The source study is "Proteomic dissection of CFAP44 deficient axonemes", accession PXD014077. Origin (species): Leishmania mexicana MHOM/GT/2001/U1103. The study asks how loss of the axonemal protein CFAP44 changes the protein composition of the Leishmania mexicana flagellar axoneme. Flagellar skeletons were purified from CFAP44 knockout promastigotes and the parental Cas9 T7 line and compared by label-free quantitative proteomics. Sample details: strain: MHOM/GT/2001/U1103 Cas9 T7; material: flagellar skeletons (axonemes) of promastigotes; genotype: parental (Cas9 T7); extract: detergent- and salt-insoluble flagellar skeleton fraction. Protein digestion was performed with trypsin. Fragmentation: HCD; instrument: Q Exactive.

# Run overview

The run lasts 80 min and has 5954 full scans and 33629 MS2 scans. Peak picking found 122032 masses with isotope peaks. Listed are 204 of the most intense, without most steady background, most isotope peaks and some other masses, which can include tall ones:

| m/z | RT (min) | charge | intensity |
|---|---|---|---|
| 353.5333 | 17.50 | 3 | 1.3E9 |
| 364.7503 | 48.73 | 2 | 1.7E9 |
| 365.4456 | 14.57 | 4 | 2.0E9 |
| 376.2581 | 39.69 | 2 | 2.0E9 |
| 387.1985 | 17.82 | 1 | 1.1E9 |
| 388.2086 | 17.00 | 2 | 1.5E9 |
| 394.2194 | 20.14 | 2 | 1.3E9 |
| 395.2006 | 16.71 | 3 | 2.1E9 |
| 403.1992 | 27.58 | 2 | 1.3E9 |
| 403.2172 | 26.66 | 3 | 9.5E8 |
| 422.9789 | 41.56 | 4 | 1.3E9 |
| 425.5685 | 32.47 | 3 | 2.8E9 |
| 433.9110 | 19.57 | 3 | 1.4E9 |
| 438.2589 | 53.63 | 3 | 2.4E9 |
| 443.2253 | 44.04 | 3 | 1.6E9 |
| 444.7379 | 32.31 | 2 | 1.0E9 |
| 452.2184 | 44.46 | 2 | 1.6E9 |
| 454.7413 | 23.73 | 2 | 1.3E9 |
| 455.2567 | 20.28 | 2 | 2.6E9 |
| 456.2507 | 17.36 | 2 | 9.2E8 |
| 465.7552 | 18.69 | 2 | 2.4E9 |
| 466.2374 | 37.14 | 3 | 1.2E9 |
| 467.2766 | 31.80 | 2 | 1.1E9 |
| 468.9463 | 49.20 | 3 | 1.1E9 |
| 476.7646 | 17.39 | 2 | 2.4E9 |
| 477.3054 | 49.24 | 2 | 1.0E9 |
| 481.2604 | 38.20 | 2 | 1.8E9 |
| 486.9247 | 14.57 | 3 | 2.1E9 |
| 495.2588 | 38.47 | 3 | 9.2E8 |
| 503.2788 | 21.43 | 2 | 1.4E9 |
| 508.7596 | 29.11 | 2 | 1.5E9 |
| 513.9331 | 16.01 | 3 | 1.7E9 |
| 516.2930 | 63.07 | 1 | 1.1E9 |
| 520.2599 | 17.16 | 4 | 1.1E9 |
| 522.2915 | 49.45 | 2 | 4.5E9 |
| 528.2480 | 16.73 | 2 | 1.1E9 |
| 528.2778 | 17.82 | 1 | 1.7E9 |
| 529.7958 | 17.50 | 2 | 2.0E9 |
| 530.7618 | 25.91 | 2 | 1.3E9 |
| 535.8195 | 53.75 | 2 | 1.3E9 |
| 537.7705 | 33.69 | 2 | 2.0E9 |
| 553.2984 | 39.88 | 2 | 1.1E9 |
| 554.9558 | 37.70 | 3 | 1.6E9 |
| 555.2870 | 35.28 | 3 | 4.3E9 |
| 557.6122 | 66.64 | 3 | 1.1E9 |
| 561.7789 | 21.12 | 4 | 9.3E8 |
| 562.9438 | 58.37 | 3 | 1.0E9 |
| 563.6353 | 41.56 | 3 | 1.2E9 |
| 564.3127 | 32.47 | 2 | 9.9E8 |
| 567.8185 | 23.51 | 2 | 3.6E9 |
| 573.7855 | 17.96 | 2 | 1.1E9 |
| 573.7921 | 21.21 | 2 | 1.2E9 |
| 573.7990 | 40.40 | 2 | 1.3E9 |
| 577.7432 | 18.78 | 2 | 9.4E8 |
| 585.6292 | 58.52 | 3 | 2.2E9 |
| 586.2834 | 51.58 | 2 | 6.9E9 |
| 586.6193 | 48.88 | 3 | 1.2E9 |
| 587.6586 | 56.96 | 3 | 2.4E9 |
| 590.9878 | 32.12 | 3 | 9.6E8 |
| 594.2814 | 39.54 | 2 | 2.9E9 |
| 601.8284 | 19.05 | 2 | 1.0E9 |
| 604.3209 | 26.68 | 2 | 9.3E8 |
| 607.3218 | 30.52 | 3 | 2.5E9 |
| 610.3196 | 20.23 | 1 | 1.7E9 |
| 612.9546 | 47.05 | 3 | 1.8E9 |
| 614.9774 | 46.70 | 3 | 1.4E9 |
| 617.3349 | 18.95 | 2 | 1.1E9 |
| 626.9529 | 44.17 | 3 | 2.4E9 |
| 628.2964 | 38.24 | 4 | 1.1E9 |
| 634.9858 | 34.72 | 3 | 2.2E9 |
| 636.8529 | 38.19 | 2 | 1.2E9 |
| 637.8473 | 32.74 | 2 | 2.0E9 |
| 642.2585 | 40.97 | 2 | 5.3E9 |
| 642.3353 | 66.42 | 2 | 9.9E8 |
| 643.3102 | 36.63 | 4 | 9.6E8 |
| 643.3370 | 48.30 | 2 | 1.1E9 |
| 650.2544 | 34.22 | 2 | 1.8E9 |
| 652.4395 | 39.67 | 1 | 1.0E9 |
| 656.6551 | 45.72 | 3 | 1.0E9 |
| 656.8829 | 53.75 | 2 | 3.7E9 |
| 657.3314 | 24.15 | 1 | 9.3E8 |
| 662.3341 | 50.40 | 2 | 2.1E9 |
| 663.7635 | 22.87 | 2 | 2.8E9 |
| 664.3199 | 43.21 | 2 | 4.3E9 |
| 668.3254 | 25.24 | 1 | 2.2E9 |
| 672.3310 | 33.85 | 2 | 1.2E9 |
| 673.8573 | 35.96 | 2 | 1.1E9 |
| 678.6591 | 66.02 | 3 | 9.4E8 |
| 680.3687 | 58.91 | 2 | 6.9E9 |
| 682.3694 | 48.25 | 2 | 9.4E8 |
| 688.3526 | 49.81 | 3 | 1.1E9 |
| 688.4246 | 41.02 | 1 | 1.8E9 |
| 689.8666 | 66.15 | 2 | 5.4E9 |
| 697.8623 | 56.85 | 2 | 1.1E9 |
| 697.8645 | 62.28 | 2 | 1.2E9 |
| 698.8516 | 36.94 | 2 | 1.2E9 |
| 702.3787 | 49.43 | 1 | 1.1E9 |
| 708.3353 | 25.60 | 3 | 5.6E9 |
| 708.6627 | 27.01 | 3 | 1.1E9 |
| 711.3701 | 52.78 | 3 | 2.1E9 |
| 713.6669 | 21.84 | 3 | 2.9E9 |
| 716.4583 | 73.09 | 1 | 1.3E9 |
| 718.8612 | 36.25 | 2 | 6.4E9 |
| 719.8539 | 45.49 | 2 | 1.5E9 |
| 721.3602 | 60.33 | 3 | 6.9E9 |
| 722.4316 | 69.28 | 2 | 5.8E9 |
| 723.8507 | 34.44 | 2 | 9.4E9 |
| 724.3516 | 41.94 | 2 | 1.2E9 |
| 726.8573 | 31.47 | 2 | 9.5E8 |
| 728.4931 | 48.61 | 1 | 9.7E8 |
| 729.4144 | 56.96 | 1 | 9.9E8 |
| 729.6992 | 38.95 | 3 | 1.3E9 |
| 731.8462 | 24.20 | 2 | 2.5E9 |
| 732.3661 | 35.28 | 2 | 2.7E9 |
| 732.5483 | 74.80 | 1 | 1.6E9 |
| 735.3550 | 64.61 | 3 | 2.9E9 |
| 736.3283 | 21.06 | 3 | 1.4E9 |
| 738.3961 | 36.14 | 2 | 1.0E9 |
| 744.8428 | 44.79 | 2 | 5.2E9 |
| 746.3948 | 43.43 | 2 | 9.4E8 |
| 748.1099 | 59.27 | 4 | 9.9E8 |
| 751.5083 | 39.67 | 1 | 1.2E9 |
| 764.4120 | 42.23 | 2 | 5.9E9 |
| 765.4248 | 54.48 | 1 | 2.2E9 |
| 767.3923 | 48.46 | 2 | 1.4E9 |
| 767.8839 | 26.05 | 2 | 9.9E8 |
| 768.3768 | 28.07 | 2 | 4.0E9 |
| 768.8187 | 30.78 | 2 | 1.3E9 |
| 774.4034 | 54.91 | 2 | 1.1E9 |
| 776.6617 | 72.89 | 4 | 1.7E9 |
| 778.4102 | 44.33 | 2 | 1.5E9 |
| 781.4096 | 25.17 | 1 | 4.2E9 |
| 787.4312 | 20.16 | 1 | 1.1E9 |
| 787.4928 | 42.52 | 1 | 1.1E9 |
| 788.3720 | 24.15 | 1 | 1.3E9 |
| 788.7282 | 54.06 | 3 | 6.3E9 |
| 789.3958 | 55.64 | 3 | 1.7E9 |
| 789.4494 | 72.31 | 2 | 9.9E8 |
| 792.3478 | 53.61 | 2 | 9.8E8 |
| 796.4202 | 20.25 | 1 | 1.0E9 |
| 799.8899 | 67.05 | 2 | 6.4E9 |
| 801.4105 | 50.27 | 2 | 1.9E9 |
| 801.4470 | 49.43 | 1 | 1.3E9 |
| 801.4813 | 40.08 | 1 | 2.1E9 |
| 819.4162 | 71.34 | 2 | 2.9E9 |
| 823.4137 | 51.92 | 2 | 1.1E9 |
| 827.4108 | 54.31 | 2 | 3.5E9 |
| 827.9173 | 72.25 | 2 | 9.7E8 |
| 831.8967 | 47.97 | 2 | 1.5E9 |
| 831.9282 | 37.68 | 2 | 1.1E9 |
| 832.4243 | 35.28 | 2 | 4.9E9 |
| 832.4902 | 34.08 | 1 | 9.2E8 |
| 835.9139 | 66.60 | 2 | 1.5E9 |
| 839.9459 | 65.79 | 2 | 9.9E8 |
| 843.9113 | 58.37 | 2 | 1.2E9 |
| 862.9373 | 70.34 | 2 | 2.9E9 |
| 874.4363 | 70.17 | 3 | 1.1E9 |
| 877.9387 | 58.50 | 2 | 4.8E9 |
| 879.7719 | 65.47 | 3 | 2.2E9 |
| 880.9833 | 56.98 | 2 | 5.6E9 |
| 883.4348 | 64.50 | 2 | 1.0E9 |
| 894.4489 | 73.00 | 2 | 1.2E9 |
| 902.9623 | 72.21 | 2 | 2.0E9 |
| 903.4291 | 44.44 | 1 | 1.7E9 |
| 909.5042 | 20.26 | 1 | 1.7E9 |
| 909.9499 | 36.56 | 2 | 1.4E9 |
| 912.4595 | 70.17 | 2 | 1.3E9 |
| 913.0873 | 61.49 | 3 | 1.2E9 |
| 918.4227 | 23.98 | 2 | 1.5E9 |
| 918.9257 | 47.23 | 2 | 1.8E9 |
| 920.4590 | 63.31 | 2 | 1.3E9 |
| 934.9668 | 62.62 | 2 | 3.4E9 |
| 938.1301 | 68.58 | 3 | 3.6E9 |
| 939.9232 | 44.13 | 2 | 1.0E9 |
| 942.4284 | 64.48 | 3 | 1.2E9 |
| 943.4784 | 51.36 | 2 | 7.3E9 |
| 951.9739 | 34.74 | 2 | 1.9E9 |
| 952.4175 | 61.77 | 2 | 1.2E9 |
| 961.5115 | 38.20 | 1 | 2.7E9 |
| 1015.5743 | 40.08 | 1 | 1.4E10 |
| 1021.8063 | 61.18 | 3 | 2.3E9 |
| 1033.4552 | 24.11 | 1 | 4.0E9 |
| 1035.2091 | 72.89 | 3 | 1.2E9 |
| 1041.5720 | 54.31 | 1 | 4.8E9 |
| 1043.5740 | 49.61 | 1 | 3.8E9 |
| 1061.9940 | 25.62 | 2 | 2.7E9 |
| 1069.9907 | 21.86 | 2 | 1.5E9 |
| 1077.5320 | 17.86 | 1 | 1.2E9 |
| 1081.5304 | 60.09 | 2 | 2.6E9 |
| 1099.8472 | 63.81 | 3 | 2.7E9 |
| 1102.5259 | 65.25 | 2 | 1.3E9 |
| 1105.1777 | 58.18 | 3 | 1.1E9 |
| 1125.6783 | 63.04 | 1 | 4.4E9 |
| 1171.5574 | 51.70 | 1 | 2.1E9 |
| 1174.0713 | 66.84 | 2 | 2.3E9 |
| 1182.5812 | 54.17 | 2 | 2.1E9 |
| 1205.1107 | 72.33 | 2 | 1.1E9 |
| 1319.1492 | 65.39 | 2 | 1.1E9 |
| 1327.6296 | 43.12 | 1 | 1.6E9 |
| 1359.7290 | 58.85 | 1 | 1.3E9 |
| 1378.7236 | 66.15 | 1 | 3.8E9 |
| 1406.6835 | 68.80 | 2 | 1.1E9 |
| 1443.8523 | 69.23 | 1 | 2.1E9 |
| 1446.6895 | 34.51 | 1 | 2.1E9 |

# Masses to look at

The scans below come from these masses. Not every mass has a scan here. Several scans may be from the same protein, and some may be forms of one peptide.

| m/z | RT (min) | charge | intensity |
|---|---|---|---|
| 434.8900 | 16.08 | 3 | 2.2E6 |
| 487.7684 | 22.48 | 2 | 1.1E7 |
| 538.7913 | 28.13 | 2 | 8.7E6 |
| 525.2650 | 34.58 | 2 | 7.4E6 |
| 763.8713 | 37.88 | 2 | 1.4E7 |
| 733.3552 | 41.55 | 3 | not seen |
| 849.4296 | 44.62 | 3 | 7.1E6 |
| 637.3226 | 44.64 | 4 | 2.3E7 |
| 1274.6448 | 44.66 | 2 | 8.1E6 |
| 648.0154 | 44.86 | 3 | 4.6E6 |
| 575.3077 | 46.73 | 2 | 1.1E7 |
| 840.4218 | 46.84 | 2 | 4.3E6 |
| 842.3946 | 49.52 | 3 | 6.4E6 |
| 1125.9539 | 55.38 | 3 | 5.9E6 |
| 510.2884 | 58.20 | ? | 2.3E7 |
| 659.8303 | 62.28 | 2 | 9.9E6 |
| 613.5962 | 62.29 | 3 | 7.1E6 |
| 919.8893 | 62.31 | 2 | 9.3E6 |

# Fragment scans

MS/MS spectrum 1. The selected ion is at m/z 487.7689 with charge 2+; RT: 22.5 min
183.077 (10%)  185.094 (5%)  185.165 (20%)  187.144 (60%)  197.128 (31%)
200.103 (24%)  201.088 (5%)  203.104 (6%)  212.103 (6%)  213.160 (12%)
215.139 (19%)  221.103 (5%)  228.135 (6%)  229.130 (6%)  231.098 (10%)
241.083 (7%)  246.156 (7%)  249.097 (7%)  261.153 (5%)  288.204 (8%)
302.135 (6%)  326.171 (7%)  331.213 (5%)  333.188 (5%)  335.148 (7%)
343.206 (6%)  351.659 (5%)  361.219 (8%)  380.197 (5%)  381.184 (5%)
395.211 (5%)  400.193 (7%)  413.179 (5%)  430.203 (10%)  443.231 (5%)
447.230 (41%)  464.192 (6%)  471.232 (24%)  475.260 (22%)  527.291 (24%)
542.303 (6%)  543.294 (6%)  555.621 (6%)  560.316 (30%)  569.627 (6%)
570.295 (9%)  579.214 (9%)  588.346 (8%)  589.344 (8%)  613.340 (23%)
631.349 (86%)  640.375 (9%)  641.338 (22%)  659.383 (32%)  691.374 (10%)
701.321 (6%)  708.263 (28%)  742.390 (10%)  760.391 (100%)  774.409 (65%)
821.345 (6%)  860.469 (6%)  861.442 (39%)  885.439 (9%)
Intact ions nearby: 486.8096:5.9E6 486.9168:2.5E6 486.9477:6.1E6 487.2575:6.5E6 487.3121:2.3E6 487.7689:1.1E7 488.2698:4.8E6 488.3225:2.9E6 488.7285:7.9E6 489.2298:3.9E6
Proposed peptides: {"LTEALNSAR": 0.99}
Source protein: Uncharacterized protein (LMXM_32_1230, E9B3V7)
Fragment assignments:
y2 246.156
y3 333.188
y4 447.230
y5 560.316
y6 631.349
y7 760.391
y8 861.442
b2 215.139
y2-NH3 229.130
y4-NH3 430.203
y5-H2O 542.303
y5-NH3 543.294
y6-H2O 613.340
y7-H2O 742.390
b2-H2O 197.128
b3-H2O 326.171
a2 187.144
int(EA-H2O) 183.077
int(EA) 201.088
int(TE-CO) 203.104
int(LN) 228.135
int(TE) 231.098
int(TEA) 302.135

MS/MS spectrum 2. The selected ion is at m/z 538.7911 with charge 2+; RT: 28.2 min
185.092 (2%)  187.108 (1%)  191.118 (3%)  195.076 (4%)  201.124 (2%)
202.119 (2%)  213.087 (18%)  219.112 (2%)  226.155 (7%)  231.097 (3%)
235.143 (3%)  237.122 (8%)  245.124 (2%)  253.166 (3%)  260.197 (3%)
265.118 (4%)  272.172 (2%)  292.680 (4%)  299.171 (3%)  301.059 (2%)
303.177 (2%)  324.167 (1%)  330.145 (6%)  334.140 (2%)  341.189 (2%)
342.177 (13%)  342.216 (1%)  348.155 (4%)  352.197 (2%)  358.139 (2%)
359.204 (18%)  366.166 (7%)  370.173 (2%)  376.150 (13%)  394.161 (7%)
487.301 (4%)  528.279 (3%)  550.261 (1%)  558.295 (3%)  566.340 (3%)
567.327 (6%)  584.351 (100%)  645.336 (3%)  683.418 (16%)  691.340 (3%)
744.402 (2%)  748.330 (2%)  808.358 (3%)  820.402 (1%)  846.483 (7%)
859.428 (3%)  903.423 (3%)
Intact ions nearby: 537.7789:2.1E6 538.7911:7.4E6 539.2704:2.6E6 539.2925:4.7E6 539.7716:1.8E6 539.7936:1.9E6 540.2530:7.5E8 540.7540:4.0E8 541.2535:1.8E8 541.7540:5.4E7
Proposed peptides: {"[+42.0106]-STYVPKPSR": 0.99}
Source protein: 40S ribosomal protein S10 (LMXM_36_0980, E9ASL8)
Fragment assignments:
y3 359.204
y4 487.301
y5 584.351
y5++ 292.680
y6 683.418
y6++ 342.216
y7 846.483
b2 231.097
b3 394.161
y2-NH3 245.124
y3-NH3 342.177
y5-H2O 566.340
y5-NH3 567.327
b2-H2O 213.087
b3-H2O 376.150
a3 366.166
int(PS) 185.092
int(PK) 226.155
int(TY-CO) 237.122
int(TY) 265.118

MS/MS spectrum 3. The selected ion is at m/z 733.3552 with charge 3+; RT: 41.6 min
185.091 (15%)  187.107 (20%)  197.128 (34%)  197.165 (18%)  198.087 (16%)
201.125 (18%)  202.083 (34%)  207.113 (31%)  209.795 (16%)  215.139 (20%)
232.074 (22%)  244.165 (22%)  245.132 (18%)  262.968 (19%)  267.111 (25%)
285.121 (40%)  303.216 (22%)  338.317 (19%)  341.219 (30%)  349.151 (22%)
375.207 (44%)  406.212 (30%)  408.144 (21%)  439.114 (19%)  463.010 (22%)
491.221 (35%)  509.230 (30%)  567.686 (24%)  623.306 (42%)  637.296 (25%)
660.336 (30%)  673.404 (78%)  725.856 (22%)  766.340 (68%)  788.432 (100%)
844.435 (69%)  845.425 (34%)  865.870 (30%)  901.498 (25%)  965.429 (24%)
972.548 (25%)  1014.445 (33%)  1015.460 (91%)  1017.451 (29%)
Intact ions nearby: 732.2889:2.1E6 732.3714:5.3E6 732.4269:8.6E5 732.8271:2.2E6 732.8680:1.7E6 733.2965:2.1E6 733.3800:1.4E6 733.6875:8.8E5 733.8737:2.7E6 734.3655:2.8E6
Proposed peptides: {"RYDTTEQATC[+57.0215]AIDAAVERK": 0.90}
Source protein: Uncharacterized protein (LMXM_32_1230, E9B3V7)
Fragment assignments:
y2 303.216
y6 673.404
y7 788.432
y8 901.498
y9 972.548
b5 637.296
b6 766.340
b8 965.429

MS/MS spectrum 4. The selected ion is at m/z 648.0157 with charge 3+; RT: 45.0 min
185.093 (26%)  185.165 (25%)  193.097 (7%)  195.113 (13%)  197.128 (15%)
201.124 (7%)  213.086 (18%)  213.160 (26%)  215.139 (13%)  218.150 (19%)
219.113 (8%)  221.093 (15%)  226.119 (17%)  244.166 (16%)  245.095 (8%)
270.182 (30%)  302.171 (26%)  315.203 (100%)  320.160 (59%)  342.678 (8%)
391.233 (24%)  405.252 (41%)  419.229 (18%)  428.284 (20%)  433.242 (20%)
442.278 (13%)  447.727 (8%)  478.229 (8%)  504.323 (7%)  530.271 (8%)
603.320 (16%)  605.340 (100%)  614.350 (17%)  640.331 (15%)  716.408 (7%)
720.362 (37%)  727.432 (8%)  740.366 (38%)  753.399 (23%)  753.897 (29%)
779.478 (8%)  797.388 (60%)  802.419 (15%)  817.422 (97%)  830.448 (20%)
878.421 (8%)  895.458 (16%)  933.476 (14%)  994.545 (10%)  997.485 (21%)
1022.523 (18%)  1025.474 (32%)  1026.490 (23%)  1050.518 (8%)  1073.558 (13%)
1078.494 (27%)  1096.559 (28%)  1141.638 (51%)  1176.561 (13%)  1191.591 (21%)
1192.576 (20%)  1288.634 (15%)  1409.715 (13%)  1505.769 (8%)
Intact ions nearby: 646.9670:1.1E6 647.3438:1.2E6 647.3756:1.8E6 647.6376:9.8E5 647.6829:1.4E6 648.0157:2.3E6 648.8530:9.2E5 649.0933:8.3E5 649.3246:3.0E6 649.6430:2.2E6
Proposed peptides: {"AAVPPPPTHGMGTLGELPAK isolated at M+1": 0.90}
Source protein: Uncharacterized protein (LMXM_32_1230, E9B3V7)
Fragment assignments:
y2 218.150
y3 315.203
y4 428.284
y6 614.350
y7 727.432
y11 1073.558
y15 1505.769
y15++ 753.399
y2-NH3 201.124
y15++ iso1 753.897

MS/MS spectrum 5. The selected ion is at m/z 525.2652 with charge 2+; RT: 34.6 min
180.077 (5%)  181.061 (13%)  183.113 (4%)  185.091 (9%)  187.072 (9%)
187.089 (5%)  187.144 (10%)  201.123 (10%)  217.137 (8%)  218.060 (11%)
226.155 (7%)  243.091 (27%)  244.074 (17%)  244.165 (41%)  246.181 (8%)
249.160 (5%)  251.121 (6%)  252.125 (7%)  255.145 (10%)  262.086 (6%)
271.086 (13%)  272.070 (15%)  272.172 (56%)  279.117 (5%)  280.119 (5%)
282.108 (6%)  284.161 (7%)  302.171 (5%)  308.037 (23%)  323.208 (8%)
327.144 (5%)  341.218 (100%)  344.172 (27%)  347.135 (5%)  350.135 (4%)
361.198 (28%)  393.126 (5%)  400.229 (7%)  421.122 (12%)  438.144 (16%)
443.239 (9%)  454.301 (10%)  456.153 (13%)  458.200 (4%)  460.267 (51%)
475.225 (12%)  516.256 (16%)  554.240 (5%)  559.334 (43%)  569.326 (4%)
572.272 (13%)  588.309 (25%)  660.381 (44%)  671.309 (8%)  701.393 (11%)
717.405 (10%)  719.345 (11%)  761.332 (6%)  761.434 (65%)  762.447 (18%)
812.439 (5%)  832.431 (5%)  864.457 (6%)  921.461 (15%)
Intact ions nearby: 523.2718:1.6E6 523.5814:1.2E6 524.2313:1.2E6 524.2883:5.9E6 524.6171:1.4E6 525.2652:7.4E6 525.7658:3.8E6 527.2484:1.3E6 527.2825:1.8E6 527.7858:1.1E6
Proposed peptides: {"QC[+57.0215]TTVVWR": 0.99}
Source protein: Reiske iron-sulfur protein (LMXM_34_1540, E9B632)
Fragment assignments:
y2 361.198
y3 460.267
y4 559.334
y5 660.381
y6 761.434
y7 921.461
y2-NH3 344.172
y3-NH3 443.239
b2-H2O 271.086
b2-NH3 272.070
precursor-H2O++ 516.256
int(TTV-H2O) 284.161
int(TTV) 302.171

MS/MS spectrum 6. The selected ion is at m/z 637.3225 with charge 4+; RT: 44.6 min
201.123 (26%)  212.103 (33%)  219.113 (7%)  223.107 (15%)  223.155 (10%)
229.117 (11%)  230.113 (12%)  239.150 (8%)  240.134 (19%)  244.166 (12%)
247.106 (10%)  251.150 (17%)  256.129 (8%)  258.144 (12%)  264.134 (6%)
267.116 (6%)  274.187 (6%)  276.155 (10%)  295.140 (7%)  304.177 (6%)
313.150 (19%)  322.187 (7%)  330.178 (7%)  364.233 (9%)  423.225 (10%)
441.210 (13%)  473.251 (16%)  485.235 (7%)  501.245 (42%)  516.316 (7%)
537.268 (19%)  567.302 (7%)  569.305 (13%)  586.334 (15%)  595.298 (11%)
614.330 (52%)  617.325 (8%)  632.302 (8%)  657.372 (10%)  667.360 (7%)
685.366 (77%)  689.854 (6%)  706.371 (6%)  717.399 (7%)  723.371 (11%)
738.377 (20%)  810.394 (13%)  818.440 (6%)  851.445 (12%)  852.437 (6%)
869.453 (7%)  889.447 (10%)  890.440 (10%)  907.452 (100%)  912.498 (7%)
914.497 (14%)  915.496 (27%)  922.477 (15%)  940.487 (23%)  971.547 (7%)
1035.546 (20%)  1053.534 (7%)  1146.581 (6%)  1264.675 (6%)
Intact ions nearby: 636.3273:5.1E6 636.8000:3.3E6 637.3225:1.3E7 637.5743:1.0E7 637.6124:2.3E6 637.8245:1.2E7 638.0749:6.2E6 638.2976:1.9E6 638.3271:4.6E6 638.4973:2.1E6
Proposed peptides: {"SYLHLAPSAMPNTQKPSSVNFEK": 0.99}
Source protein: 40S ribosomal protein S10 (LMXM_36_0980, E9ASL8)
Fragment assignments:
y2 276.155
y3 423.225
y4 537.268
y6 723.371
y7 810.394
y8 907.452
y9 1035.546
y12++ 689.854
y13++ 738.377
b4 501.245
b5 614.330
b6 685.366
b8 869.453
b9 940.487
y2-H2O 258.144
y8-H2O 889.447
y10-NH3 1146.581
b6-H2O 667.360
b8-H2O 851.445
b9-H2O 922.477
a2 223.107
a4 473.251
a5 586.334
a6 657.372
a9 912.498
int(PN) 212.103
int(LH-CO) 223.155
int(TQ) 230.113
int(LH) 251.150
int(APS) 256.129
int(PNT-H2O) 295.140
int(PNT) 313.150
int(HLA) 322.187
int(LHL) 364.233
int(PNTQ) 441.210
int(PSSVN) 485.235
int(PNTQK) 569.305
int(PSSVNF) 632.302

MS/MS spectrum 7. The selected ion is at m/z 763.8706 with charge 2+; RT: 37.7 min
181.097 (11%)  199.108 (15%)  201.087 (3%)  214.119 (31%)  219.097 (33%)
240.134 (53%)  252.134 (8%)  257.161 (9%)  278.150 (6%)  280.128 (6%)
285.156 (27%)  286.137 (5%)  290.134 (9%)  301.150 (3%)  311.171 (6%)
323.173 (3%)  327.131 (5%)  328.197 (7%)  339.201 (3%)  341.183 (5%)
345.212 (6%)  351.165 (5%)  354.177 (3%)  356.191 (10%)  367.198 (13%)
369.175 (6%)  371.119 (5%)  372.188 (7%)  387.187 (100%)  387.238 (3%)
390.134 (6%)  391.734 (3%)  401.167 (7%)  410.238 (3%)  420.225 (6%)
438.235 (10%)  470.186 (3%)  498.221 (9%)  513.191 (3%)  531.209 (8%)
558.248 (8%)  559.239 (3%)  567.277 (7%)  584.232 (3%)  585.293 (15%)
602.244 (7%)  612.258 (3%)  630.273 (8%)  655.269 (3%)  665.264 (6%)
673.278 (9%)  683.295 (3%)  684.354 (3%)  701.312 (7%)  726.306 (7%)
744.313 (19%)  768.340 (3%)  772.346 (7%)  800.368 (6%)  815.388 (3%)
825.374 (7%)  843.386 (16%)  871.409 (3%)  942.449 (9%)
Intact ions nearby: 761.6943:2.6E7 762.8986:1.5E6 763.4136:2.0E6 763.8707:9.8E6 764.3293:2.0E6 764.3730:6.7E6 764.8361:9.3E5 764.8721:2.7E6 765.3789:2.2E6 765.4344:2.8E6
Proposed peptides: {"AAAAASDGEVVPTPAAE": 0.99}
Source protein: 40S ribosomal protein S10 (LMXM_36_0980, E9ASL8)
Fragment assignments:
y2 219.097
y3 290.134
y4 387.187
y6 585.293
y7 684.354
b3 214.119
b4 285.156
b5 356.191
b7 558.248
b9 744.313
b10 843.386
b11 942.449
y2-H2O 201.087
y4-H2O 369.175
y6-H2O 567.277
b9-H2O 726.306
b10-H2O 825.374
a4 257.161
a5 328.197
a10 815.388
int(PT-H2O) 181.097
int(PT) 199.108
int(PAA) 240.134
int(GEV) 286.137
int(AAAS) 301.150
int(TPAA) 341.183
int(PTPA) 367.198
int(DGEV) 401.167
int(PTPAA) 438.235

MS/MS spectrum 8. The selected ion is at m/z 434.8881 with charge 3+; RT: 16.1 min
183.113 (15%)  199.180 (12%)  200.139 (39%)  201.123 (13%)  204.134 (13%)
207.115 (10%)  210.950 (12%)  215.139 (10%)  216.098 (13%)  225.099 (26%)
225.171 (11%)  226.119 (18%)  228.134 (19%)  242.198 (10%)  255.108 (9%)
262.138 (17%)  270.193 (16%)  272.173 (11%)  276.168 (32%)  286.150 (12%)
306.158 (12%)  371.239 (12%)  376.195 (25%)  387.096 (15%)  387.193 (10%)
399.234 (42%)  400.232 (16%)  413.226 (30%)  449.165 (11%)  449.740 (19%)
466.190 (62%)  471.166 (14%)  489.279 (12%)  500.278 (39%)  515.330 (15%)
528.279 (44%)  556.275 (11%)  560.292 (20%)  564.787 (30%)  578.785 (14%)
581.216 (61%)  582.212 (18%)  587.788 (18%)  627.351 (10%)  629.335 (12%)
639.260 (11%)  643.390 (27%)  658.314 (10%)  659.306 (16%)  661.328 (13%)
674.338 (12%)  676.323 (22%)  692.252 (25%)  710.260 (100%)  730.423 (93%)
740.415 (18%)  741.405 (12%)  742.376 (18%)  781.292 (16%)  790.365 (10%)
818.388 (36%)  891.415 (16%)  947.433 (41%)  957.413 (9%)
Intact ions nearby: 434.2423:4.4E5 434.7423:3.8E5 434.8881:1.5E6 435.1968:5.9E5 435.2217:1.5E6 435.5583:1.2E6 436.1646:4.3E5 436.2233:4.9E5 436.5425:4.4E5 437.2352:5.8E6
Proposed peptides: {"KNIEGSNFHTR": 0.99}
Source protein: CAS/CSE/importin domain protein (LMXM_29_3390, E9B1B4)
Fragment assignments:
y2 276.168
y3 413.226
y3++ 207.115
y4 560.292
y5 674.338
y7 818.388
y8 947.433
y10++ 587.788
b6 629.335
y10-H2O++ 578.785
b2-NH3 226.119
b6-H2O++ 306.158

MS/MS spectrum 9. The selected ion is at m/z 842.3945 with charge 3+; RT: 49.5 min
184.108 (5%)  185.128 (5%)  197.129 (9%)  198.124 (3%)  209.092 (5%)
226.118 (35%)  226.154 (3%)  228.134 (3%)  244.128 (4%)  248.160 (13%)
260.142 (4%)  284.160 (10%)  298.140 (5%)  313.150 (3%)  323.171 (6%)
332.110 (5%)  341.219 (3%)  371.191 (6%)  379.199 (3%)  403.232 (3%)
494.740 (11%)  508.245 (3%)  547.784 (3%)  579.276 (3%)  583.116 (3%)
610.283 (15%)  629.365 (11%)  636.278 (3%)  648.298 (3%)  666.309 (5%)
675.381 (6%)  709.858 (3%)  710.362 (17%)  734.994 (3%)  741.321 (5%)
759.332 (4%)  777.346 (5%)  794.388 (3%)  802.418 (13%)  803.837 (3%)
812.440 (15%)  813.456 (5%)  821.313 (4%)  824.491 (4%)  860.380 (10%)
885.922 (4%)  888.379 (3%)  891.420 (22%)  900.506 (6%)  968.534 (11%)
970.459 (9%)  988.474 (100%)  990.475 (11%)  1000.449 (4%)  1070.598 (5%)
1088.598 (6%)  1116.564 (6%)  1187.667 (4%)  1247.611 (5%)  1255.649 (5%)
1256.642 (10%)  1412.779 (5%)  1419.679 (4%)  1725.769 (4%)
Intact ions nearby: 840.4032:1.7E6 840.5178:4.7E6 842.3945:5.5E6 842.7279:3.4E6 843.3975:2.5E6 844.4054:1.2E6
Proposed peptides: {"DKPVSSWSDEFMKPPQSAEMTK": 0.99}
Source protein: Reiske iron-sulfur protein (LMXM_34_1540, E9B632)
Fragment assignments:
y2 248.160
y3 379.199
y4 508.245
y5 579.276
y6 666.309
y8 891.420
y9 988.474
y9++ 494.740
y10 1116.564
y11 1247.611
y15 1725.769
b2 244.128
y6-H2O 648.298
y7-NH3 777.346
y9-H2O 970.459
b2-H2O 226.118
b3-H2O 323.171
b18-H2O++ 1000.449
int(PV) 197.129
int(KP) 226.154
int(MK) 260.142
int(PVS) 284.160
int(PQS) 313.150
int(SDE) 332.110
int(PVSS) 371.191
int(PPQSAE) 610.283

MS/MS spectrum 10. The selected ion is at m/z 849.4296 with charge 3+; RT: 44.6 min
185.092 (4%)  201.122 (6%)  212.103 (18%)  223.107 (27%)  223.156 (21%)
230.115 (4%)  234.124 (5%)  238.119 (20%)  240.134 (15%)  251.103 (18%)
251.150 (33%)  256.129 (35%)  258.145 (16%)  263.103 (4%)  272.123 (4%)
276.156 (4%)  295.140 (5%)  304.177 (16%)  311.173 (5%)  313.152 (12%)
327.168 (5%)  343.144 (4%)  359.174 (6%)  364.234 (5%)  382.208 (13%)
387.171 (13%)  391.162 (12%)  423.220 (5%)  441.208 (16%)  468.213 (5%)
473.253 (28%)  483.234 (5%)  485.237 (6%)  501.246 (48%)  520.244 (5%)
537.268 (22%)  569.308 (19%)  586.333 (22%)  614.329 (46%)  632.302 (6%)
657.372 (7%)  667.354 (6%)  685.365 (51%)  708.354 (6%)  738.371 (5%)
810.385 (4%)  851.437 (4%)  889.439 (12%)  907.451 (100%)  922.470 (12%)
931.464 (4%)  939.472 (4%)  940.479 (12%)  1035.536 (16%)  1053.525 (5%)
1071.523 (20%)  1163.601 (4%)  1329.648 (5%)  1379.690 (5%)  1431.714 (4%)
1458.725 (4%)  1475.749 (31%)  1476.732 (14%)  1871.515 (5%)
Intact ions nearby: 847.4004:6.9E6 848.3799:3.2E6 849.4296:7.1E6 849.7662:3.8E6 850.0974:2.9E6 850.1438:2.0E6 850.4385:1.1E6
The same neutral mass as scan 6, in a different charge state and at about the same time. The peaks in common include that scan's b9, y2, y3, y4, y7, y8, y9 and y13++.
Proposed peptides: {"SYLHLAPSAMPNTQKPSSVNFEK": 0.99}
Source protein: 40S ribosomal protein S10 (LMXM_36_0980, E9ASL8)
Fragment assignments:
y2 276.156
y3 423.220
y4 537.268
y7 810.385
y8 907.451
y9 1035.536
y10 1163.601
y13 1475.749
y13++ 738.371
y17++ 931.464
b2 251.103
b4 501.246
b5 614.329
b6 685.365
b9 940.479
b10 1071.523
y2-H2O 258.145
y4-NH3 520.244
y8-H2O 889.439
y13-NH3 1458.725
b4-H2O 483.234
b6-H2O 667.354
b8-H2O 851.437
b9-H2O 922.470
b10-H2O 1053.525
a2 223.107
a4 473.253
a5 586.333
a6 657.372
int(PS) 185.092
int(PN) 212.103
int(LH-CO) 223.156
int(TQ) 230.115
int(APS-H2O) 238.119
int(LH) 251.150
int(APS) 256.129
int(PSS) 272.123
int(PNT-H2O) 295.140
int(PNT) 313.152
int(APSA) 327.168
int(MPN) 343.144
int(LHL) 364.234
int(PSAM) 387.171
int(NFE) 391.162
int(PNTQ) 441.208
int(PSSVN) 485.237
int(PNTQK) 569.308
int(PSSVNF) 632.302

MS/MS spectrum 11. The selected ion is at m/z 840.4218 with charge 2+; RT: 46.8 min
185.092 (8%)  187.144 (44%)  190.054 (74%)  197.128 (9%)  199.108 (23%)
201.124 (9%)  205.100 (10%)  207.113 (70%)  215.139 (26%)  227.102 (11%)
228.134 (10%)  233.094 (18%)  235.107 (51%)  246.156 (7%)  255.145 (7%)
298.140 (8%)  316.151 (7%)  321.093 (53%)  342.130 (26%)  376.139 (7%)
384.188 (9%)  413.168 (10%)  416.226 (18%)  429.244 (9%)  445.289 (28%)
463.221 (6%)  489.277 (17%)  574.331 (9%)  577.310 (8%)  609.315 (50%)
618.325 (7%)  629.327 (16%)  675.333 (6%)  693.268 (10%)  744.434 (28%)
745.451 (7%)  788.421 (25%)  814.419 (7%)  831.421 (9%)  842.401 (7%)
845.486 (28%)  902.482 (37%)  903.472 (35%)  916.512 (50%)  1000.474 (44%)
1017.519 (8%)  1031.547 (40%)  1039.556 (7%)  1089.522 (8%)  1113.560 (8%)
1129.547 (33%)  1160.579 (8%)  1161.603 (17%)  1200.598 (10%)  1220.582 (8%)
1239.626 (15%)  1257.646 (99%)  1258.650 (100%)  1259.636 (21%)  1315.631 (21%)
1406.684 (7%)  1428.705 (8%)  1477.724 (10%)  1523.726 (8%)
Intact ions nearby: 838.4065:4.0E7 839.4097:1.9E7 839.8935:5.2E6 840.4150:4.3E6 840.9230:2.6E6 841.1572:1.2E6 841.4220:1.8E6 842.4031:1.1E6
Proposed peptides: {"SFLDSLGEGRETAAAR": 0.90}
Source protein: Uncharacterized protein (LMXM_32_1230, E9B3V7)
Fragment assignments:
y2 246.156
y5 489.277
y6 618.325
y8++ 416.226
y10 1017.519
y12++ 609.315
b2 235.107
b4 463.221
y8-NH3 814.419
y10-NH3 1000.474
y11-NH3 1113.560
y12-NH3 1200.598
y13-NH3 1315.631
y14-NH3 1428.705
a2 207.113
precursor-H2O++ 831.421
int(LDS-H2O) 298.140
int(LDS) 316.151

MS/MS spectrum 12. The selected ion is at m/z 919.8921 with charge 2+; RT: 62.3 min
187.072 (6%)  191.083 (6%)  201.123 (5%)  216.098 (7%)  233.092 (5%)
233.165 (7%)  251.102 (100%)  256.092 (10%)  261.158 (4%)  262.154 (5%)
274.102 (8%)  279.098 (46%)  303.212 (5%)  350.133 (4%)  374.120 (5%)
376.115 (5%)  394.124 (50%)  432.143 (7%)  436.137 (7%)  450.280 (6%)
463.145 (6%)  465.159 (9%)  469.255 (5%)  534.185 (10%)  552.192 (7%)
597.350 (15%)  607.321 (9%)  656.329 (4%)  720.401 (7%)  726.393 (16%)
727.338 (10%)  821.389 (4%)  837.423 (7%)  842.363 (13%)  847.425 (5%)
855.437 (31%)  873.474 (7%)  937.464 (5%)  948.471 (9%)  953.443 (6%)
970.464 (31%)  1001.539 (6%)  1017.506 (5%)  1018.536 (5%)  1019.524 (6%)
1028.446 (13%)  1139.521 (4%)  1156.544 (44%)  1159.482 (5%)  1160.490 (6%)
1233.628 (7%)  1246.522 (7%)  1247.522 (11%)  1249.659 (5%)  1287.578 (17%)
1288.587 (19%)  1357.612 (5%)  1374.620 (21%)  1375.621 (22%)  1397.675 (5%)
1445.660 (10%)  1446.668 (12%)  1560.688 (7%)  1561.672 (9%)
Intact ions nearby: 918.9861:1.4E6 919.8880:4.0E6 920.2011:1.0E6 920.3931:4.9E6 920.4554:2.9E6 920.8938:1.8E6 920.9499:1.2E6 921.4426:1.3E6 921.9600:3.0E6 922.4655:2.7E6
Proposed peptides: {"DYDASMWDEEFFRK": 0.99}
Source protein: Reiske iron-sulfur protein (LMXM_34_1540, E9B632)
Fragment assignments:
y2 303.212
y3 450.280
y4 597.350
y5 726.393
y6 855.437
y7 970.464
y8 1156.544
y9 1287.578
y10 1374.620
y11 1445.660
y12 1560.688
b2 279.098
b3 394.124
b4 465.159
b5 552.192
y6-H2O 837.423
y7-NH3 953.443
y8-NH3 1139.521
b3-H2O 376.115
b5-H2O 534.185
a2 251.102
int(DA) 187.072
int(DAS-H2O) 256.092
int(DAS) 274.102
int(YDA) 350.133
int(DEE) 374.120
y9 iso1 1288.587
y10 iso1 1375.621
y11 iso1 1446.668

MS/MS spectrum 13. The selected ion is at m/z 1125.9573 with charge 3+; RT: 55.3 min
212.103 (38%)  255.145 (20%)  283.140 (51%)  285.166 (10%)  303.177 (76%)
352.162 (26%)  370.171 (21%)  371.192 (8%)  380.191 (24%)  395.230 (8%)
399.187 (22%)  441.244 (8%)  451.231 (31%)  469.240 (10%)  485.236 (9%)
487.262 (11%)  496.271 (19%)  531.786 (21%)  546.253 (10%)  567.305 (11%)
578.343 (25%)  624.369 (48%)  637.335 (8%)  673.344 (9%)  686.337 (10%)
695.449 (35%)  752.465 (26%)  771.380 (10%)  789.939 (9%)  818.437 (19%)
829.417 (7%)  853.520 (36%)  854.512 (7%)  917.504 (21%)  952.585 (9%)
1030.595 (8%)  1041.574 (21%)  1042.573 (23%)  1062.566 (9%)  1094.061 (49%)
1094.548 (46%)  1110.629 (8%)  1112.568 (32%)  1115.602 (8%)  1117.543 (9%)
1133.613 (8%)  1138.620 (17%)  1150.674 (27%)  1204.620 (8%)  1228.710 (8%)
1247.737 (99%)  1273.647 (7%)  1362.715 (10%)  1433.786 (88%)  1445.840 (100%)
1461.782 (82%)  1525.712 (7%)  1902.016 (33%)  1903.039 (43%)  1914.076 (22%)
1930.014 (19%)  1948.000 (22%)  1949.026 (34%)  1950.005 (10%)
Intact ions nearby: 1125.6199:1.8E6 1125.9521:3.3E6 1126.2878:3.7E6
Proposed peptides: {"QRPPVPASSAAAASAVPGGASVPTPPTVTGPPAVLAK isolated at M+1": 0.90}
Source protein: Uncharacterized protein (LMXM_32_1230, E9B3V7)
Fragment assignments:
y7 695.449
y8 752.465
y9 853.520
y10 952.585
y12 1150.674
y13 1247.737
y13++ 624.369
y15 1445.840
y21 1914.076
y23++ 1042.573
b2 285.166
b5 578.343
b10++ 496.271
b11 1062.566
b11++ 531.786
b12 1133.613
b12++ 567.305
b13 1204.620
b15 1362.715
b16 1461.782
b22 1930.014
b10-H2O++ 487.262
b12-H2O 1115.602
b14-H2O 1273.647
b14-H2O++ 637.335
b15-NH3++ 673.344
a16 1433.786
a22 1902.016
int(PGG) 212.103
int(PGGA) 283.140
int(PGGAS) 370.171
int(VPTP) 395.230
int(PGGASV) 469.240
int(PASSAA) 485.236

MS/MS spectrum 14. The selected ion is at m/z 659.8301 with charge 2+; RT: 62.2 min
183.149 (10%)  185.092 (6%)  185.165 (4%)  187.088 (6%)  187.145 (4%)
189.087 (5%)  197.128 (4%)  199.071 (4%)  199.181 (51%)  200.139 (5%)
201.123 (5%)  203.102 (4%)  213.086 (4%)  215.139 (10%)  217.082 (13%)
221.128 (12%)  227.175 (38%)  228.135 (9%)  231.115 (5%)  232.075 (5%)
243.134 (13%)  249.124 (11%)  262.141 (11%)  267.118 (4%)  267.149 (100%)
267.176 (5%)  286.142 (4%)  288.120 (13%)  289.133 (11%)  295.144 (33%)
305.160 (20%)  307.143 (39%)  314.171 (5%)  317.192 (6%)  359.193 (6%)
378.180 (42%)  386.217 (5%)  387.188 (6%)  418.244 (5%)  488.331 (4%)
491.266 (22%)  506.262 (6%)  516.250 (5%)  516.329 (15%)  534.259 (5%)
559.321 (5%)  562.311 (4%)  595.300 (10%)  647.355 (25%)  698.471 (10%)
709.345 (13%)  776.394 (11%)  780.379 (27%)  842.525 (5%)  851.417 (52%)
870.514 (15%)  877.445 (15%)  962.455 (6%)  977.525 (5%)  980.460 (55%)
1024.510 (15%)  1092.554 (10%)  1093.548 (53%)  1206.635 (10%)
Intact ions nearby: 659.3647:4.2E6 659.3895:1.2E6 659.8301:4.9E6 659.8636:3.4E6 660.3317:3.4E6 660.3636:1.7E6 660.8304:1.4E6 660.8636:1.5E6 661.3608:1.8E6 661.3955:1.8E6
Proposed peptides: {"FFFTEGVIAC[+57.0215]K": 0.99}
Source protein: 40S ribosomal protein S10 (LMXM_36_0980, E9ASL8)
Fragment assignments:
y2 307.143
y3 378.180
y4 491.266
y6 647.355
y7 776.394
y8 877.445
y9 1024.510
b2 295.144
y2-H2O 289.133
a2 267.149
int(EGV) 286.142
int(TEG) 288.120
int(TEGV) 387.188

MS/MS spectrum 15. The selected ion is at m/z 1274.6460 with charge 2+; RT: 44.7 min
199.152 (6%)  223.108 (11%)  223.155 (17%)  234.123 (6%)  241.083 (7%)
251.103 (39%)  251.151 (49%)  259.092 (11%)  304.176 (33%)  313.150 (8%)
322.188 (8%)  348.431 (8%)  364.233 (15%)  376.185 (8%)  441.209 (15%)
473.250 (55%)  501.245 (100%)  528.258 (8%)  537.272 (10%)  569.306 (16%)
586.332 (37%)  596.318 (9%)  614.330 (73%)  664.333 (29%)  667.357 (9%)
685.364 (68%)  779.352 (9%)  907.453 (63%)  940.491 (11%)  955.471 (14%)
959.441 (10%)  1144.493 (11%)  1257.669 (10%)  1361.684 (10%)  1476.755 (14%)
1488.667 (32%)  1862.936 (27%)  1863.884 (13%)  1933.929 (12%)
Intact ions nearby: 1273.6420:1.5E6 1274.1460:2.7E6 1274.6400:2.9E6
Proposed peptides: {"SYLHLAPSAMPN[+0.9840]TQKPSSVNFEK isolated at M+1": 0.55, "SYLHLAPSAMPNTQKPSSVNFEK isolated at M+2": 0.15, "SYLHLAPSAMPNTQ[+0.9840]KPSSVNFEK isolated at M+1": 0.15}
Source protein: 40S ribosomal protein S10 (LMXM_36_0980, E9ASL8)
Fragment assignments, assuming the first:
y4 537.272
y8 907.453
y13 1476.755
y18 1933.929
b2 251.103
b4 501.245
b5 614.330
b6 685.364
b9 940.491
y12-H2O 1361.684
b5-H2O 596.318
b6-H2O 667.357
a2 223.108
a4 473.250
a5 586.332
int(LH-CO) 223.155
int(LH) 251.151
int(HLA) 322.188
int(LHL) 364.233

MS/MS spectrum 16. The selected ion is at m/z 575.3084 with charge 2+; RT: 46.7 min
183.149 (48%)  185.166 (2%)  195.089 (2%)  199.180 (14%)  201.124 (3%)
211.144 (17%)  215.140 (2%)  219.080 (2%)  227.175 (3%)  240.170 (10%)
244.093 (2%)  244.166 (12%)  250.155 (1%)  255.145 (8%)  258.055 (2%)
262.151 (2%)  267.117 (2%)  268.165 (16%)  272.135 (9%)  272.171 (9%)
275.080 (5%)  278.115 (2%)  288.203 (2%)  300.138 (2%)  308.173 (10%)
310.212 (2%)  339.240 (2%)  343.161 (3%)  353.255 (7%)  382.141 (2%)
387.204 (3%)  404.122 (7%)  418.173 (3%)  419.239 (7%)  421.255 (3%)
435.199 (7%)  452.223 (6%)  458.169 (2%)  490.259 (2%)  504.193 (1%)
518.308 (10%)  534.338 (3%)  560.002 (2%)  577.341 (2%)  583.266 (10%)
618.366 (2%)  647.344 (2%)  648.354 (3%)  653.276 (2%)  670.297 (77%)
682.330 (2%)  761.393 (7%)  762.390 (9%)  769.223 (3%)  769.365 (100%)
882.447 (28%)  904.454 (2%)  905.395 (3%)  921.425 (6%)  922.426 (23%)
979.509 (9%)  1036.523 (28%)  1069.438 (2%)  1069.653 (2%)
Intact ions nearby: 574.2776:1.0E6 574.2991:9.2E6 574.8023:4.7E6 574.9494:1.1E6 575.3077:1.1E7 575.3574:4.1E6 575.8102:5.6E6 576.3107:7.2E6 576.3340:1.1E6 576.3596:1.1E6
Proposed peptides: {"IGPIVSMYNR": 0.99}
Source protein: CAS/CSE/importin domain protein (LMXM_29_3390, E9B1B4)
Fragment assignments:
y3 452.223
y4 583.266
y5 670.297
y6 769.365
y7 882.447
y8 979.509
y8++ 490.259
y9 1036.523
b3 268.165
y2-NH3 272.135
y3-NH3 435.199
y5-NH3 653.276
b3-H2O 250.155
a3 240.170
int(PI-CO) 183.149
int(PI) 211.144
int(SM) 219.080
int(YN) 278.115
int(PIV) 310.212
int(SMY) 382.141

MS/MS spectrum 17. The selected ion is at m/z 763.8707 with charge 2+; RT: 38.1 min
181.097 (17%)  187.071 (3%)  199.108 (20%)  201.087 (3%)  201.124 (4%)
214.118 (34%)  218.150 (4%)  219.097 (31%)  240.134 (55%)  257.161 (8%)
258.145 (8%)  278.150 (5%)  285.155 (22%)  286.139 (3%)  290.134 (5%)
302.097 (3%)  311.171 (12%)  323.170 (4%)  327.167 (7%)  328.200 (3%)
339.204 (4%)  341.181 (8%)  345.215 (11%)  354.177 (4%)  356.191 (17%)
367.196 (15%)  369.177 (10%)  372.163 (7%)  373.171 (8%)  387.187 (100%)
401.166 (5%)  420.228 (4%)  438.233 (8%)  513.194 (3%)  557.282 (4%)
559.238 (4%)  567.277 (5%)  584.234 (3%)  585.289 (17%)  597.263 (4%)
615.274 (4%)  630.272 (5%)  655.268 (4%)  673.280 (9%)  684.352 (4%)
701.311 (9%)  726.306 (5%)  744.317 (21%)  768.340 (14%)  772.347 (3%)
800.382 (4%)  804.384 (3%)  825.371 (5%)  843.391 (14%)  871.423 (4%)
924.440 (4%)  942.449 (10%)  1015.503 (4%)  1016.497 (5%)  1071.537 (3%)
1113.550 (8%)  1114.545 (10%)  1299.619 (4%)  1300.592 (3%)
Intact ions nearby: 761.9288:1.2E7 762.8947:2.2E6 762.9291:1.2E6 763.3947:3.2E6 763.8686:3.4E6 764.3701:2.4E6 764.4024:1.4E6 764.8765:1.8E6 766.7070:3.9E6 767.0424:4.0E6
Same precursor as scan 7 and at about the same time. The peaks in common include scan 7's b9, b10, b11, y2, y3, y4, y6 and y7.
Proposed peptides: {"AAAAASDGEVVPTPAAE": 0.99}
Source protein: 40S ribosomal protein S10 (LMXM_36_0980, E9ASL8)
Fragment assignments:
y2 219.097
y3 290.134
y4 387.187
y6 585.289
y7 684.352
b3 214.118
b4 285.155
b5 356.191
b8 615.274
b9 744.317
b10 843.391
b11 942.449
y2-H2O 201.087
y4-H2O 369.177
y6-H2O 567.277
b8-H2O 597.263
b9-H2O 726.306
b10-H2O 825.371
b11-H2O 924.440
a4 257.161
a5 328.200
int(PT-H2O) 181.097
int(GE) 187.071
int(PT) 199.108
int(PAA) 240.134
int(GEV) 286.139
int(DGE) 302.097
int(TPAA) 341.181
int(PTPA) 367.196
int(DGEV) 401.166
int(PTPAA) 438.233

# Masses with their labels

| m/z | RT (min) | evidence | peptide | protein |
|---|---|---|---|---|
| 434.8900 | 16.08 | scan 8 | KNIEGSNFHTR | CAS/CSE/importin domain protein (E9B1B4) |
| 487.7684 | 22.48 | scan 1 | LTEALNSAR | Uncharacterized protein (E9B3V7) |
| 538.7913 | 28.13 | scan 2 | [+42.0106]-STYVPKPSR | 40S ribosomal protein S10 (E9ASL8) |
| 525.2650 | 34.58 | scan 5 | QC[+57.0215]TTVVWR | Reiske iron-sulfur protein (E9B632) |
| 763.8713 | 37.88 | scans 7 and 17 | AAAAASDGEVVPTPAAE | 40S ribosomal protein S10 (E9ASL8) |
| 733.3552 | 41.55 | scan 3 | RYDTTEQATC[+57.0215]AIDAAVERK | Uncharacterized protein (E9B3V7) |
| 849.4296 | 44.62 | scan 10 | SYLHLAPSAMPNTQKPSSVNFEK | 40S ribosomal protein S10 (E9ASL8) |
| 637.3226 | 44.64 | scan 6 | SYLHLAPSAMPNTQKPSSVNFEK | 40S ribosomal protein S10 (E9ASL8) |
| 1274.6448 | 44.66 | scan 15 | SYLHLAPSAMPN[+0.9840]TQKPSSVNFEK isolated at M+1 (uncertain) | 40S ribosomal protein S10 (E9ASL8) |
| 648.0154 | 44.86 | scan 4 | AAVPPPPTHGMGTLGELPAK isolated at M+1 | Uncharacterized protein (E9B3V7) |
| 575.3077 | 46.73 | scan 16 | IGPIVSMYNR | CAS/CSE/importin domain protein (E9B1B4) |
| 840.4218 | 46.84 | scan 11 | SFLDSLGEGRETAAAR | Uncharacterized protein (E9B3V7) |
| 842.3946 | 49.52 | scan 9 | DKPVSSWSDEFMKPPQSAEMTK | Reiske iron-sulfur protein (E9B632) |
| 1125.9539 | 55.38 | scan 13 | QRPPVPASSAAAASAVPGGASVPTPPTVTGPPAVLAK isolated at M+1 | Uncharacterized protein (E9B3V7) |
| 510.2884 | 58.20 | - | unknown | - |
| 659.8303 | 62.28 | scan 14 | FFFTEGVIAC[+57.0215]K | 40S ribosomal protein S10 (E9ASL8) |
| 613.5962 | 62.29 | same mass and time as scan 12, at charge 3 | DYDASMWDEEFFRK | Reiske iron-sulfur protein (E9B632) |
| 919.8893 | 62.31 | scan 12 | DYDASMWDEEFFRK | Reiske iron-sulfur protein (E9B632) |

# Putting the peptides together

- Scans 1, 3, 4, 11 and 13: 5 peptides of Uncharacterized protein (LMXM_32_1230, E9B3V7). These scans cover residues 375-390, 404-422, 436-481 and 582-601 of its 613 residues.
- Scans 2, 6, 7, 10, 14, 15 and 17: 4 peptides of 40S ribosomal protein S10 (LMXM_36_0980, E9ASL8). These scans cover residues 2-10, 16-26, 85-107 and 152-168 of its 168 residues.
- Scans 5, 9 and 12: 3 peptides of Reiske iron-sulfur protein (LMXM_34_1540, E9B632). These scans cover residues 35-56, 102-115 and 183-190 of its 297 residues.
- Scans 8 and 16: 2 peptides of CAS/CSE/importin domain protein (LMXM_29_3390, E9B1B4). These scans cover residues 239-248 and 375-385 of its 975 residues.